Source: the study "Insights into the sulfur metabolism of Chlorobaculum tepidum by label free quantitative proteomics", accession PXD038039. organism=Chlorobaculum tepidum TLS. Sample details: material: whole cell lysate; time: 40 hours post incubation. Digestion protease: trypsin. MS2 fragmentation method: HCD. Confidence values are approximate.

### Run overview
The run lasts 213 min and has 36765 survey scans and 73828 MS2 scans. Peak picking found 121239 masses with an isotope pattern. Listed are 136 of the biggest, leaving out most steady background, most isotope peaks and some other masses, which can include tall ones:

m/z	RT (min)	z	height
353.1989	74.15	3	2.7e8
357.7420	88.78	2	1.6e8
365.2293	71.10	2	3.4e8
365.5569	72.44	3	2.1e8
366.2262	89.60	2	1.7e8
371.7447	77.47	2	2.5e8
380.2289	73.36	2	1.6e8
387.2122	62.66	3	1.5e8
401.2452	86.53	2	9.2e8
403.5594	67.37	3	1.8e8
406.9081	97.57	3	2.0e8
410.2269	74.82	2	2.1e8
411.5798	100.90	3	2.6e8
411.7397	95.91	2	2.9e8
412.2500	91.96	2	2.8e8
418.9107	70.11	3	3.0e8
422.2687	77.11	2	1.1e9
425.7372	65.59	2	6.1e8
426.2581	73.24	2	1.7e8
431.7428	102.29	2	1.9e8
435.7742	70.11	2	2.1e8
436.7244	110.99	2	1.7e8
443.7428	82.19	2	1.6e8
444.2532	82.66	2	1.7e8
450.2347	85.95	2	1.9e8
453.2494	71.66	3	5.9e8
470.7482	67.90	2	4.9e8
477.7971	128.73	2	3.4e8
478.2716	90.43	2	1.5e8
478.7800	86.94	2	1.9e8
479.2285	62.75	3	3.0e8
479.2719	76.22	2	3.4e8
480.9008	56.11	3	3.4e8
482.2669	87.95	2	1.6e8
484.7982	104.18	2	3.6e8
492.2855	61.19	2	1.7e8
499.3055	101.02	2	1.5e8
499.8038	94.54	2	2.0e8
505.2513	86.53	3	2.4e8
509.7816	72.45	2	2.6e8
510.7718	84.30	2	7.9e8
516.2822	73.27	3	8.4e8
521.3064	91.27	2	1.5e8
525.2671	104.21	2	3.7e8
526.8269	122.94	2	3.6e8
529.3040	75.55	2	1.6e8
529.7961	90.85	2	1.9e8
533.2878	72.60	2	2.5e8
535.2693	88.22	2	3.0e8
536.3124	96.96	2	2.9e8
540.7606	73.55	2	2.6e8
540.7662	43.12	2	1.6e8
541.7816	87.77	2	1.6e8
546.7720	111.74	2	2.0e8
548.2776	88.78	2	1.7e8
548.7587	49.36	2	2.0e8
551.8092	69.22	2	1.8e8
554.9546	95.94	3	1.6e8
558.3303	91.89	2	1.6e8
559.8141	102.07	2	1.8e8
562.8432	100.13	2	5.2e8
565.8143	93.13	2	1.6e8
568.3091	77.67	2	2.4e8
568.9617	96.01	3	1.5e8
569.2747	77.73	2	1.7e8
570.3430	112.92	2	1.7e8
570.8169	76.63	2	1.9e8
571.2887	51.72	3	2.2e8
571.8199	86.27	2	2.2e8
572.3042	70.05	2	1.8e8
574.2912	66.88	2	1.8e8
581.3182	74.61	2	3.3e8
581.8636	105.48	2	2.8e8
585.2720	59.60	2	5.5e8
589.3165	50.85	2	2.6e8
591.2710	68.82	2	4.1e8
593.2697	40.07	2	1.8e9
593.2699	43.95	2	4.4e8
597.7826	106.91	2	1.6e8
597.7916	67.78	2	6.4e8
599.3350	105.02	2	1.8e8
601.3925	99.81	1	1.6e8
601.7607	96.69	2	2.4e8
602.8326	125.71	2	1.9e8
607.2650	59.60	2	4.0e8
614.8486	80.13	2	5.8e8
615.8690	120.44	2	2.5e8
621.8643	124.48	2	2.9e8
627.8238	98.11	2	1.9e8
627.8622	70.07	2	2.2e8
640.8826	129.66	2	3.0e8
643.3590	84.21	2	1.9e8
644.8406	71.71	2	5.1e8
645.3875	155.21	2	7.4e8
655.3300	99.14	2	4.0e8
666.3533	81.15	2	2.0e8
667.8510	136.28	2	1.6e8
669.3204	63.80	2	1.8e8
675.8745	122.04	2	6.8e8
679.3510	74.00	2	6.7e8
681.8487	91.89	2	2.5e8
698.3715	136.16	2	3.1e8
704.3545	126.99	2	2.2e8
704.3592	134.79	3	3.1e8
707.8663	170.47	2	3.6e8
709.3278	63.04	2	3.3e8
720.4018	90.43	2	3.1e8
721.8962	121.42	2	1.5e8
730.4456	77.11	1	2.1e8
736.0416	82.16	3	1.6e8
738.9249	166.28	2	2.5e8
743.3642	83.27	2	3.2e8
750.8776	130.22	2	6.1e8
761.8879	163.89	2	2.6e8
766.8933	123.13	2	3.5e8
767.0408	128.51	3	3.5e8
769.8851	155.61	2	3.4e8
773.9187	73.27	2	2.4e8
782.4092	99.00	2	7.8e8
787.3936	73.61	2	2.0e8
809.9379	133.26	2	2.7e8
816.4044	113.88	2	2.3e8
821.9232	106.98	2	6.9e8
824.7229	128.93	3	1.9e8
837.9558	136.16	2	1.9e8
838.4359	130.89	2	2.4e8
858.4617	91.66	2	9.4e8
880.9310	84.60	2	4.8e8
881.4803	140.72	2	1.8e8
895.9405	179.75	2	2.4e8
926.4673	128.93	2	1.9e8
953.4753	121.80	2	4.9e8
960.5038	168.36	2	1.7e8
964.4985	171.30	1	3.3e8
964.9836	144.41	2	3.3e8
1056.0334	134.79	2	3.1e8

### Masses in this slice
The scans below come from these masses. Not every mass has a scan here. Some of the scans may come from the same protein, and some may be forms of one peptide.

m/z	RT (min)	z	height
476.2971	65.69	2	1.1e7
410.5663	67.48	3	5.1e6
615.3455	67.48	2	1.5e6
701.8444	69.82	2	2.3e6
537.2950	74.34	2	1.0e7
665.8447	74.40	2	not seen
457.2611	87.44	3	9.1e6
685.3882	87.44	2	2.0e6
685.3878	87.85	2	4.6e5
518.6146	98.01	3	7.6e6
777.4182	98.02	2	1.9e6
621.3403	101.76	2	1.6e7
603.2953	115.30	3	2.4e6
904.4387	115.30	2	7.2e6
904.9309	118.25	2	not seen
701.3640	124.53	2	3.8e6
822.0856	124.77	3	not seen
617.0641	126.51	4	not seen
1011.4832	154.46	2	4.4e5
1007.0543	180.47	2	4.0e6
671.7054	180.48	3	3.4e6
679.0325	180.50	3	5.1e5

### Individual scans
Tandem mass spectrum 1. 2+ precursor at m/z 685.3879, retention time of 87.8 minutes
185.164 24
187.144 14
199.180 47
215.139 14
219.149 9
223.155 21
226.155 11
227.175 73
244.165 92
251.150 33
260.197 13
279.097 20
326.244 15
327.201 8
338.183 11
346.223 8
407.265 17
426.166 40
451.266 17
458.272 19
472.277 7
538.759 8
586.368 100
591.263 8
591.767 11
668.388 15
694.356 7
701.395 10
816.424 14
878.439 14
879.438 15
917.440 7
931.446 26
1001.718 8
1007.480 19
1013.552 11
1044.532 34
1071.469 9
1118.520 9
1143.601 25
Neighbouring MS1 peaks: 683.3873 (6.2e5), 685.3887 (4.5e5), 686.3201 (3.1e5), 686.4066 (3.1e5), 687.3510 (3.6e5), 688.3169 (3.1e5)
Call: ILVIDDDPSVRK (confident)
Source protein: Response regulator (CT2061, H2VFJ0)
Fragment annotation: a2 at 199.180, b2 at 227.175, b3 at 326.244, y5 at 586.368, y6 at 701.395, y7 at 816.424, y8 at 931.446, y9 at 1044.532, y10 at 1143.601

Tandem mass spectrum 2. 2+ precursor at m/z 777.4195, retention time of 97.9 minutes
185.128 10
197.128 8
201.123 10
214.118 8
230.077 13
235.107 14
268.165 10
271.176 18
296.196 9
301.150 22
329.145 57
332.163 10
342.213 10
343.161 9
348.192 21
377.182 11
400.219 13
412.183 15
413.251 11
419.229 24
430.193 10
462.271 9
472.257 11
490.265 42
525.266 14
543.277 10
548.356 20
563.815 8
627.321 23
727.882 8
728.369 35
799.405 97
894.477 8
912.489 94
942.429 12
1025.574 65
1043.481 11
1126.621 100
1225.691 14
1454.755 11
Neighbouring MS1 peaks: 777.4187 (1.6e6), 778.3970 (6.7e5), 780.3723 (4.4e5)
Call: VGGDVTLIATHTVDR (confident)
Source protein: Transporter (CT1745, Q8KBP0)
Fragment annotation: internal-IA at 185.128, internal-VT at 201.123, b3 at 214.118, internal-GGD at 230.077, a4 at 301.150, b4 at 329.145, y4-H2O at 472.257, y4 at 490.265, y10 2+ at 563.815, y5 at 627.321, y14 2+ at 727.882, y6 at 728.369, y7 at 799.405, y8-H2O at 894.477, y8 at 912.489, y9 at 1025.574, y10 at 1126.621, y11 at 1225.691, y14 at 1454.755

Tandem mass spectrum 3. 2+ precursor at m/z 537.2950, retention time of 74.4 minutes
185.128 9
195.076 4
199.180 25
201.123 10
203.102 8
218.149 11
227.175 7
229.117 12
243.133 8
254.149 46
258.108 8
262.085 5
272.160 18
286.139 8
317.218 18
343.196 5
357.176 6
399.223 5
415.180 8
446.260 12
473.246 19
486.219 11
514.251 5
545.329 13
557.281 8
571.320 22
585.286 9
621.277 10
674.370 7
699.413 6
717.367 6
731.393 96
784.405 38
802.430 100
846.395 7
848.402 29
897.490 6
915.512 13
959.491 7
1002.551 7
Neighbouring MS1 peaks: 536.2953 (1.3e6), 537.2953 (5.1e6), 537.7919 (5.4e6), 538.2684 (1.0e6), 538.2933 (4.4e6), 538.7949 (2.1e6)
Call: ASLAGEVEVAK (confident)
Source protein: Transporter (CT1745, Q8KBP0)
Fragment annotation: internal-LA at 185.128, y2-NH3 at 201.123, y2 at 218.149, internal-EV at 229.117, b3-H2O at 254.149, internal-AGE at 258.108, b3 at 272.160, internal-GEV at 286.139, y3 at 317.218, b4 at 343.196, internal-AGEV at 357.176, internal-VEVA at 399.223, internal-GEVE at 415.180, y4 at 446.260, y5 at 545.329, y6 at 674.370, y7 at 731.393, y8 at 802.430, y9 at 915.512, y10 at 1002.551

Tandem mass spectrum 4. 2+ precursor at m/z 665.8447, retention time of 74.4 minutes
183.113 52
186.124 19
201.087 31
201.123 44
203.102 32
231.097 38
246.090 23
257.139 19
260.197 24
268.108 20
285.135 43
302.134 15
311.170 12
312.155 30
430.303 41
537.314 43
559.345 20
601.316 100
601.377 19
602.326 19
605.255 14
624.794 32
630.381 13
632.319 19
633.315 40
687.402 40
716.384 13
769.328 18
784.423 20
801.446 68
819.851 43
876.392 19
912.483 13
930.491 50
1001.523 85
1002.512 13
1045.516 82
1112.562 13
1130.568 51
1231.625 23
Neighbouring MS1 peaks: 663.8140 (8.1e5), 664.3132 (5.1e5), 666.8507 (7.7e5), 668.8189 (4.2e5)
Call: VTEAENGAEGLIK (confident)
Source protein: Response regulator (CT2061, H2VFJ0)
Fragment annotation: b2-H2O at 183.113, internal-EA at 201.087, b2 at 201.123, internal-TE-CO at 203.102, internal-TE at 231.097, y2 at 260.197, internal-TEA at 302.134, b3-H2O at 312.155, y4 at 430.303, y5 at 559.345, y6 at 630.381, y7 at 687.402, y8-NH3 at 784.423, y8 at 801.446, y9-H2O at 912.483, y9 at 930.491, y10 at 1001.523, y11-H2O at 1112.562, y11 at 1130.568, y12 at 1231.625

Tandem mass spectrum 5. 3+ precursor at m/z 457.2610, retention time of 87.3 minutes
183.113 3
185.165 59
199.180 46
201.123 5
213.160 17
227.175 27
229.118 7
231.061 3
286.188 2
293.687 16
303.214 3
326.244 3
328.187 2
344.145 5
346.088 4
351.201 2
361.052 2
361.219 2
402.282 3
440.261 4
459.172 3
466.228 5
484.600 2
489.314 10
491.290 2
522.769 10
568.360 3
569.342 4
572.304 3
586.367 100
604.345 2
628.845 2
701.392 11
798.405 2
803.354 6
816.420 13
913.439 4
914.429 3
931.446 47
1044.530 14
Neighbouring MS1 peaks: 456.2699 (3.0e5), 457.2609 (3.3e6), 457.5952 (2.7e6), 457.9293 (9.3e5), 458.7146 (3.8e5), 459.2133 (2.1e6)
Same neutral mass as scan 1, in a different charge state. Recurring here: that scan's b2, b3, y5, y6, y7, y8 and y9.
Call: ILVIDDDPSVRK (confident)
Source protein: Response regulator (CT2061, H2VFJ0)
Fragment annotation: internal-LV-CO at 185.165, a2 at 199.180, internal-ID-CO at 201.123, internal-LV at 213.160, b2 at 227.175, internal-ID at 229.118, internal-DD at 231.061, y2-NH3 at 286.188, y5 2+ at 293.687, y2 at 303.214, b3 at 326.244, internal-VID at 328.187, internal-IDD at 344.145, internal-DDD at 346.088, y6 2+ at 351.201, y3 at 402.282, internal-PSVR at 440.261, internal-IDDD at 459.172, y8 2+ at 466.228, y4 at 489.314, y9 2+ at 522.769, y5-H2O at 568.360, y5-NH3 at 569.342, y10 2+ at 572.304, y5 at 586.367, y11 2+ at 628.845, y6 at 701.392, y7-H2O at 798.405, y7 at 816.420, y8-H2O at 913.439, y8-NH3 at 914.429, y8 at 931.446, y9 at 1044.530

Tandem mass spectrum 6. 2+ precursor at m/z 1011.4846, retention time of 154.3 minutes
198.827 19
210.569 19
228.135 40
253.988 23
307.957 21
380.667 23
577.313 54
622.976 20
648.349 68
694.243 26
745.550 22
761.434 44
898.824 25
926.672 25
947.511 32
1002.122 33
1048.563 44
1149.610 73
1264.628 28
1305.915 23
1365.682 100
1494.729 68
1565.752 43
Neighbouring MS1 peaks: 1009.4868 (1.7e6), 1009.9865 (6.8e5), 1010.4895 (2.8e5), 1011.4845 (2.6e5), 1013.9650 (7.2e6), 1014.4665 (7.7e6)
Call: GGLNDAETDTTWLAGITMR (confident)
Source protein: Transporter (CT1745, Q8KBP0)
Fragment annotation: b3 at 228.135, y5 at 577.313, y6 at 648.349, y7 at 761.434, y8 at 947.511, y9 at 1048.563, y10 at 1149.610, y11 at 1264.628, y12 at 1365.682, y13 at 1494.729, y14 at 1565.752

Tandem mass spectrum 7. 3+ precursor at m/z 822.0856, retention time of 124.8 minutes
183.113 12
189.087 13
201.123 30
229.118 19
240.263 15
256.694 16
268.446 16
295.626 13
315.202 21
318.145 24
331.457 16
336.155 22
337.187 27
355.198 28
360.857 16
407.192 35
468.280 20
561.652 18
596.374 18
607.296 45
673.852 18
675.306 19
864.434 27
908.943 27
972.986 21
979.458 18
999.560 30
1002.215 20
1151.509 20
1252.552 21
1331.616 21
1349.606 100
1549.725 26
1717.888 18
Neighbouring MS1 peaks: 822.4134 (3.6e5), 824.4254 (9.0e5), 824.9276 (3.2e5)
Call: TSFALKPGISLPTGDDEKGFGNGR (confident)
Source protein: Transporter (CT1745, Q8KBP0)
Fragment annotation: internal-IS-H2O at 183.113, b2 at 189.087, internal-IS at 201.123, b3-H2O at 318.145, b3 at 336.155, internal-PGIS at 355.198, b4 at 407.192, internal-PGISL at 468.280, y6 at 607.296, y13 2+ at 675.306, y8 at 864.434, y18 2+ at 908.943, y19 2+ at 972.986, y9 at 979.458, y11 at 1151.509, y12 at 1252.552, y13 at 1349.606, y15 at 1549.725

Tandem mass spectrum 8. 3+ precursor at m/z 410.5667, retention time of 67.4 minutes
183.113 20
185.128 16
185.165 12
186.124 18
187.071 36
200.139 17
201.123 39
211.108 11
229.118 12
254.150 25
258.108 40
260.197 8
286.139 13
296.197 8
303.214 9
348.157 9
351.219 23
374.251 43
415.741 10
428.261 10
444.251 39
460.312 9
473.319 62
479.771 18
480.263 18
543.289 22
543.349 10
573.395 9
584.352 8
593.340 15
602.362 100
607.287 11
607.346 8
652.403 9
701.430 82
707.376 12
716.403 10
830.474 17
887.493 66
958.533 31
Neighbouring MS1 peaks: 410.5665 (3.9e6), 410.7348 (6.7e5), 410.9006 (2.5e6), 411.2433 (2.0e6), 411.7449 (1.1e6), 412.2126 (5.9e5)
Compared with scan 3, this peptide measures about 156.10 Da heavier. Moved by the same mass: scan 3's y2 to 374.251 (y3 here), y3 to 473.319 (y4 here), y4 to 602.362 (y5 here), y5 to 701.430 (y6 here), y6 to 830.474 (y7 here).
Call: ASLAGEVEVAKR (confident)
Source protein: Transporter (CT1745, Q8KBP0)
Fragment annotation: internal-SL-H2O at 183.113, internal-LA at 185.128, internal-GE at 187.071, internal-AK at 200.139, internal-SL at 201.123, internal-EV-H2O at 211.108, internal-EV at 229.118, b3-H2O at 254.150, internal-AGE at 258.108, internal-GEV at 286.139, y2 at 303.214, y6 2+ at 351.219, y3 at 374.251, y7 2+ at 415.741, y8 2+ at 444.251, y4 at 473.319, y9 2+ at 479.771, y5-H2O at 584.352, y5 at 602.362, y6 at 701.430, y7 at 830.474, y8 at 887.493, y9 at 958.533

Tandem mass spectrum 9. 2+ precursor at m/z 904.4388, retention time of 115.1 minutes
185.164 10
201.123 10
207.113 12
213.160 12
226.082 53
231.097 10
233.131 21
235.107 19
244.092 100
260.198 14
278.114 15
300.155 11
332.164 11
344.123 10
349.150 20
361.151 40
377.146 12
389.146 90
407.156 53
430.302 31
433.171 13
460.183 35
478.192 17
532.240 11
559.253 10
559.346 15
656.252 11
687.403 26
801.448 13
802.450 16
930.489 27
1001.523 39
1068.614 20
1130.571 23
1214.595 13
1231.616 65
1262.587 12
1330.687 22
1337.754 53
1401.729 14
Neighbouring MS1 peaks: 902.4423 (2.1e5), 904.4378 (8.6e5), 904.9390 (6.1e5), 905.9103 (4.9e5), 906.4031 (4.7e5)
Against scan 4, this peptide measures about 477.19 Da heavier. Recurring here: that scan's y4, y5, y7, y8, y9, y10, y11 and y12.
Call: ENYAVTEAENGAEGLIK (confident)
Source protein: Response regulator (CT2061, H2VFJ0)
Fragment annotation: internal-VT at 201.123, internal-YA-CO at 207.113, b2-H2O at 226.082, internal-TE at 231.097, internal-YA at 235.107, b2 at 244.092, y2 at 260.198, internal-NY at 278.114, internal-EGL at 300.155, internal-NYA at 349.150, b3-H2O at 389.146, b3 at 407.156, y4 at 430.302, b4-H2O at 460.183, b4 at 478.192, b5-H2O at 559.253, y5 at 559.346, y7 at 687.403, y8 at 801.448, y9 at 930.489, y10 at 1001.523, y11 at 1130.571, y12-NH3 at 1214.595, y12 at 1231.616, y13 at 1330.687, y14 at 1401.729

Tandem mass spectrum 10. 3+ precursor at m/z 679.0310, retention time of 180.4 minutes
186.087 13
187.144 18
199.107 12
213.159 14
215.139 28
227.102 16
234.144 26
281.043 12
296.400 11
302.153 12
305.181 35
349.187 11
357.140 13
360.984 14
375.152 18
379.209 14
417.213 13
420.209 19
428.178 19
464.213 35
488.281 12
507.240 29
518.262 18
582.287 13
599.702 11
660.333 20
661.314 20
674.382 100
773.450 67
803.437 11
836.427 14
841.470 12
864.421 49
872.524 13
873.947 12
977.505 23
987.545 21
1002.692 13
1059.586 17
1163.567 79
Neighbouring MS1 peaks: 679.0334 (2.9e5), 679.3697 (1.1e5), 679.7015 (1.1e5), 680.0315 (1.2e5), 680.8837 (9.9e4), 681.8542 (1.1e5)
Call: AGPENFLLLADVVGANATLK plus a sodium ion in place of a proton (+21.982 Da), site not determined (tentative)
Source protein: Response regulator (CT2061, H2VFJ0), if the peptide is right
Fragment annotation: y7 at 674.382, y8 at 773.450, a8 at 836.427, b8 at 864.421, y9 at 872.524, b9 at 977.505, y10 at 987.545, b11 at 1163.567

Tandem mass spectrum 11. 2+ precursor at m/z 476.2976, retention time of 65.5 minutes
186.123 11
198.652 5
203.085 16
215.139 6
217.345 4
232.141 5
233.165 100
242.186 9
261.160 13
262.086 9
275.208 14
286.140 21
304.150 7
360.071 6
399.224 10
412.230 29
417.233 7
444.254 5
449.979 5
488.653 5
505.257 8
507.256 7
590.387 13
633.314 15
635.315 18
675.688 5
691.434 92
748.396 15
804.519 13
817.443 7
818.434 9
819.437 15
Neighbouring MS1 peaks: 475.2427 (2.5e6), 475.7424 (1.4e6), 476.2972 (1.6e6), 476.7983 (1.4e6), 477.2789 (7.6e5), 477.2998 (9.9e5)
Call: FITTTLKK (confident)
Source protein: Response regulator (CT2061, H2VFJ0)
Fragment annotation: internal-IT at 215.139, a2 at 233.165, internal-LK at 242.186, b2 at 261.160, y2 at 275.208, internal-TTT-H2O at 286.140, internal-TTT at 304.150, internal-ITTT at 417.233, y5 at 590.387, y6 at 691.434, y7 at 804.519

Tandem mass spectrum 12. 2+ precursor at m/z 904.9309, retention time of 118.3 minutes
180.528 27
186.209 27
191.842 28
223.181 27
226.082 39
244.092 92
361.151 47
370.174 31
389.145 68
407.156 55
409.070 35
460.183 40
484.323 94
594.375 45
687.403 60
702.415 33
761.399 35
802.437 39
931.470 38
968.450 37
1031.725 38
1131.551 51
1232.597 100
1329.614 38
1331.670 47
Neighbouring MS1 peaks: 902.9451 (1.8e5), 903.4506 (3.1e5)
Against scan 9, this peptide measures about 0.98 Da heavier. Shared peaks include scan 9's b2, b3 and y7. Moved by the same mass: scan 9's y8 to 802.437, y9 to 931.470, y11 to 1131.551, y12 to 1232.597, y13 to 1331.670.
Call: ENYAVTEAEN(deam)GAEGLIK (confident)
Source protein: Response regulator (CT2061, H2VFJ0)
Fragment annotation: b2-H2O at 226.082, b2 at 244.092, b3-H2O at 389.145, b3 at 407.156, b4-H2O at 460.183, y7 at 687.403, y8 at 802.437, y9 at 931.470, y11 at 1131.551, y12 at 1232.597, y13 at 1331.670

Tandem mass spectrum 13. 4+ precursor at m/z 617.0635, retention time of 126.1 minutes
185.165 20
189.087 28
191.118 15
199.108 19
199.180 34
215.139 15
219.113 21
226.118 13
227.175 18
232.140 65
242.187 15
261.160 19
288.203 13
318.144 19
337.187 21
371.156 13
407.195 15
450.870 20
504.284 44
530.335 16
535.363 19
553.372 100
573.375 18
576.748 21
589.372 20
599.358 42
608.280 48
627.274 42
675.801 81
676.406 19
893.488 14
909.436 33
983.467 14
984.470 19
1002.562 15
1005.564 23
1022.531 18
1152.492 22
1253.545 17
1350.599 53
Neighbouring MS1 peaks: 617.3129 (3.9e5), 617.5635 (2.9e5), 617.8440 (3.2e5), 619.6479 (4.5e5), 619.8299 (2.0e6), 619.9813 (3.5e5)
Compared with scan 7, this peptide measures about 0.99 Da heavier. The peaks in common include scan 7's b2 and b4. Moved by the same mass, divided by the ion's charge: that scan's y6 to 608.280, y11 to 1152.492, y12 to 1253.545, y13 to 1350.599, y13 2+ to 675.801.
Call: TSFALKPGISLPTGDDEKGFGN(deam)GR (fairly confident)
Source protein: Transporter (CT1745, Q8KBP0)
Fragment annotation: b2 at 189.087, internal-FA-CO at 191.118, internal-PT at 199.108, internal-FA at 219.113, y2 at 232.140, internal-LK at 242.187, b3-H2O at 318.144, internal-PTGD at 371.156, b4 at 407.195, y13 3+ at 450.870, y11 2+ at 576.748, y6 at 608.280, y12 2+ at 627.274, y13 2+ at 675.801, y18 2+ at 909.436, b10 at 1002.562, b20-H2O 2+ at 1022.531, y11 at 1152.492, y12 at 1253.545, y13 at 1350.599

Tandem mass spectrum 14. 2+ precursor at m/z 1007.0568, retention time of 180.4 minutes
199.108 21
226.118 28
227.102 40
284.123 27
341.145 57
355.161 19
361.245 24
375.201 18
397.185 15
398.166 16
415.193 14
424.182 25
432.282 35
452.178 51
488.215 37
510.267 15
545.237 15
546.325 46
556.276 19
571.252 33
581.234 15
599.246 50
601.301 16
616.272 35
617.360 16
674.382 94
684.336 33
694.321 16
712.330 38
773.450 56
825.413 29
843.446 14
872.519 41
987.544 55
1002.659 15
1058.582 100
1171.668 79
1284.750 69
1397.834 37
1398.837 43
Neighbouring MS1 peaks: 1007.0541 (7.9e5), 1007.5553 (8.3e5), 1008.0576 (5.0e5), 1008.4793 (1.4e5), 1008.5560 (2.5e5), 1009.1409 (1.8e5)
Call: AGPENFLLLADVVGANATLK (confident)
Source protein: Response regulator (CT2061, H2VFJ0)
Fragment annotation: internal-PE-CO at 199.108, b3 at 226.118, internal-PE at 227.102, internal-GPE at 284.123, internal-PEN at 341.145, b4 at 355.161, y3 at 361.245, internal-NFL at 375.201, internal-GPEN at 398.166, y4 at 432.282, b5-NH3 at 452.178, internal-PENF at 488.215, y5 at 546.325, b6-NH3 at 599.246, internal-PENFL at 601.301, b6 at 616.272, y6 at 617.360, y7 at 674.382, b7-NH3 at 712.330, y8 at 773.450, b8-NH3 at 825.413, y9 at 872.519, y10 at 987.544, y11 at 1058.582, y12 at 1171.668, y13 at 1284.750, y14 at 1397.834, y14 13C at 1398.837

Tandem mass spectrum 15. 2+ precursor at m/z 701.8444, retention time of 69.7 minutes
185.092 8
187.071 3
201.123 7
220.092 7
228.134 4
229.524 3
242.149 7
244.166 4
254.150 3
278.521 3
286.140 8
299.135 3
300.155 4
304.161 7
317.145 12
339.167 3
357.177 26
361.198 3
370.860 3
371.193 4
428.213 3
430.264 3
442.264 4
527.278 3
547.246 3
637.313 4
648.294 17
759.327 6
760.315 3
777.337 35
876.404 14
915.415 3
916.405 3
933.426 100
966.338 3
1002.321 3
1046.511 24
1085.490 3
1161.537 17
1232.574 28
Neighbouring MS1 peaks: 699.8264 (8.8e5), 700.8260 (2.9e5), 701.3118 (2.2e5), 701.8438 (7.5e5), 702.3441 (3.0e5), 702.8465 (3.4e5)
Call: AVADIGVETNEER (confident)
Source protein: Transporter (CT1745, Q8KBP0)
Fragment annotation: internal-AD at 187.071, b3 at 242.149, internal-VAD at 286.140, internal-ADI at 300.155, y2 at 304.161, b4-H2O at 339.167, b4 at 357.177, b6 at 527.278, y4 at 547.246, y5 at 648.294, y6-H2O at 759.327, y6-NH3 at 760.315, y6 at 777.337, y7 at 876.404, y8-H2O at 915.415, y8-NH3 at 916.405, y8 at 933.426, y9 at 1046.511, y10 at 1161.537, y11 at 1232.574

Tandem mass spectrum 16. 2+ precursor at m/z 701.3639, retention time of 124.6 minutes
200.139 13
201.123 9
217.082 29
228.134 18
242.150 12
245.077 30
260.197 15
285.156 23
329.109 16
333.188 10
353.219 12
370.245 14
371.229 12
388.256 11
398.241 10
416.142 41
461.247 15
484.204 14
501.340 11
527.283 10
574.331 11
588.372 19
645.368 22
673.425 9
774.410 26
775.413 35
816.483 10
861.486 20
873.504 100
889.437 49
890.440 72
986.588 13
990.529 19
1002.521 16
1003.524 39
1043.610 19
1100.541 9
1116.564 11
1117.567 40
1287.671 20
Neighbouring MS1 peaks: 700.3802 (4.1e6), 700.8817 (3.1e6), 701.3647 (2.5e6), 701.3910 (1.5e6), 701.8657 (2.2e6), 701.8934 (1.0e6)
Call: DENGIGDLSLQLK (confident)
Source protein: Transporter (CT1745, Q8KBP0)
Fragment annotation: a2 at 217.082, internal-GIG at 228.134, b2 at 245.077, y2 at 260.197, internal-NGI at 285.156, y3-H2O at 370.245, y3-NH3 at 371.229, y3 at 388.256, b4 at 416.142, y4 at 501.340, y5 at 588.372, y7 at 816.483, y8 at 873.504, y9 at 986.588, y10 at 1043.610
Probably co-isolated: IGLNLDEAIQASR (2+), giving y3 at 333.188, b4 at 398.241, y4 at 461.247, y5 at 574.331, y6 at 645.368, y7 at 774.410, y8 at 889.437, y9 at 1002.521, y10 at 1116.564

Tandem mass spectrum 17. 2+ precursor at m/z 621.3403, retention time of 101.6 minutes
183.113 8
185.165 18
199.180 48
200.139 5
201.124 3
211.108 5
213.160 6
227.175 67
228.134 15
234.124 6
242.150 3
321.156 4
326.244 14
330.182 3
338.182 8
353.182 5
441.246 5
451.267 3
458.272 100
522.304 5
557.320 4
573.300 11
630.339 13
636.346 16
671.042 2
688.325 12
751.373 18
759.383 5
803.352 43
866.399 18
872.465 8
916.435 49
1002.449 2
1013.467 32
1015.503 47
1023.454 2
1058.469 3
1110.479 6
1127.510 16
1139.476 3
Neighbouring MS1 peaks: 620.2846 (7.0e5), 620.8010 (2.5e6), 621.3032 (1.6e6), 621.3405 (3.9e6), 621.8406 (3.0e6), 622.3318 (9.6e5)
Relative to scan 5, the neutral mass is about 128.10 Da lighter. Shared peaks include scan 5's b2 and b3. Moved by the same mass: scan 5's y5 to 458.272 (y4 here), y6 to 573.300 (y5 here), y7 to 688.325 (y6 here), y8 to 803.352 (y7 here), y9 to 916.435 (y8 here).
Call: ILVIDDDPSVR (confident)
Source protein: Response regulator (CT2061, H2VFJ0)
Fragment annotation: internal-LV-CO at 185.165, a2 at 199.180, internal-LV at 213.160, b2 at 227.175, b3 at 326.244, y4-NH3 at 441.246, y4 at 458.272, y5 at 573.300, y6 at 688.325, y7 at 803.352, y8 at 916.435, y9 at 1015.503
Probably co-isolated: INFDDNALYR (2+), giving b2 at 228.134, y2 at 338.182, y3 at 451.267, y4 at 522.304, y5 at 636.346, y6 at 751.373, y7 at 866.399, y8 at 1013.467, y9 at 1127.510

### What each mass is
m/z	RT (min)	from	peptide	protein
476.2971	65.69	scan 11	FITTTLKK	Response regulator (H2VFJ0)
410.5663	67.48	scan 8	ASLAGEVEVAKR	Transporter (Q8KBP0)
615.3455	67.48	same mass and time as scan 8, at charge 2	ASLAGEVEVAKR	Transporter (Q8KBP0)
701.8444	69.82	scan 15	AVADIGVETNEER	Transporter (Q8KBP0)
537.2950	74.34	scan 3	ASLAGEVEVAK	Transporter (Q8KBP0)
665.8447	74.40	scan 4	VTEAENGAEGLIK	Response regulator (H2VFJ0)
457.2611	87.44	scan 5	ILVIDDDPSVRK	Response regulator (H2VFJ0)
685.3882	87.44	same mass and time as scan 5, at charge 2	ILVIDDDPSVRK	Response regulator (H2VFJ0)
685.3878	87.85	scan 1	ILVIDDDPSVRK	Response regulator (H2VFJ0)
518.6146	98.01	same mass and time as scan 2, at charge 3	VGGDVTLIATHTVDR	Transporter (Q8KBP0)
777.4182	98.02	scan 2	VGGDVTLIATHTVDR	Transporter (Q8KBP0)
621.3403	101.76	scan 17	ILVIDDDPSVR	Response regulator (H2VFJ0)
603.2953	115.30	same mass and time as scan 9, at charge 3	ENYAVTEAENGAEGLIK	Response regulator (H2VFJ0)
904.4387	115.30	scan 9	ENYAVTEAENGAEGLIK	Response regulator (H2VFJ0)
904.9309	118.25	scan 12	ENYAVTEAEN(deam)GAEGLIK	Response regulator (H2VFJ0)
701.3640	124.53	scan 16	DENGIGDLSLQLK	Transporter (Q8KBP0)
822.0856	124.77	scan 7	TSFALKPGISLPTGDDEKGFGNGR	Transporter (Q8KBP0)
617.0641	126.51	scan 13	TSFALKPGISLPTGDDEKGFGN(deam)GR	Transporter (Q8KBP0)
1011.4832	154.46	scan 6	GGLNDAETDTTWLAGITMR	Transporter (Q8KBP0)
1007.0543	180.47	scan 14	AGPENFLLLADVVGANATLK	Response regulator (H2VFJ0)
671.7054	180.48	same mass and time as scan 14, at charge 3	AGPENFLLLADVVGANATLK	Response regulator (H2VFJ0)
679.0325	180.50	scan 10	AGPENFLLLADVVGANATLK, carrying a sodium ion in place of a proton (+21.982 Da) at an undetermined site (only a guess)	Response regulator (H2VFJ0), if the peptide is right

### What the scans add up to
- Scans 1, 4, 5, 9, 11, 12, 14 and 17: 6 peptides of Response regulator (CT2061, H2VFJ0). These scans cover residues 3-39 and 85-104 of its 120 residues. Scan 10 may belong here too.
- Scans 2, 3, 6, 7, 8, 13, 15 and 16: 7 peptides of Transporter (CT1745, Q8KBP0). These scans cover residues 102-114, 125-163, 193-204, 207-219 and 248-266 of its 267 residues.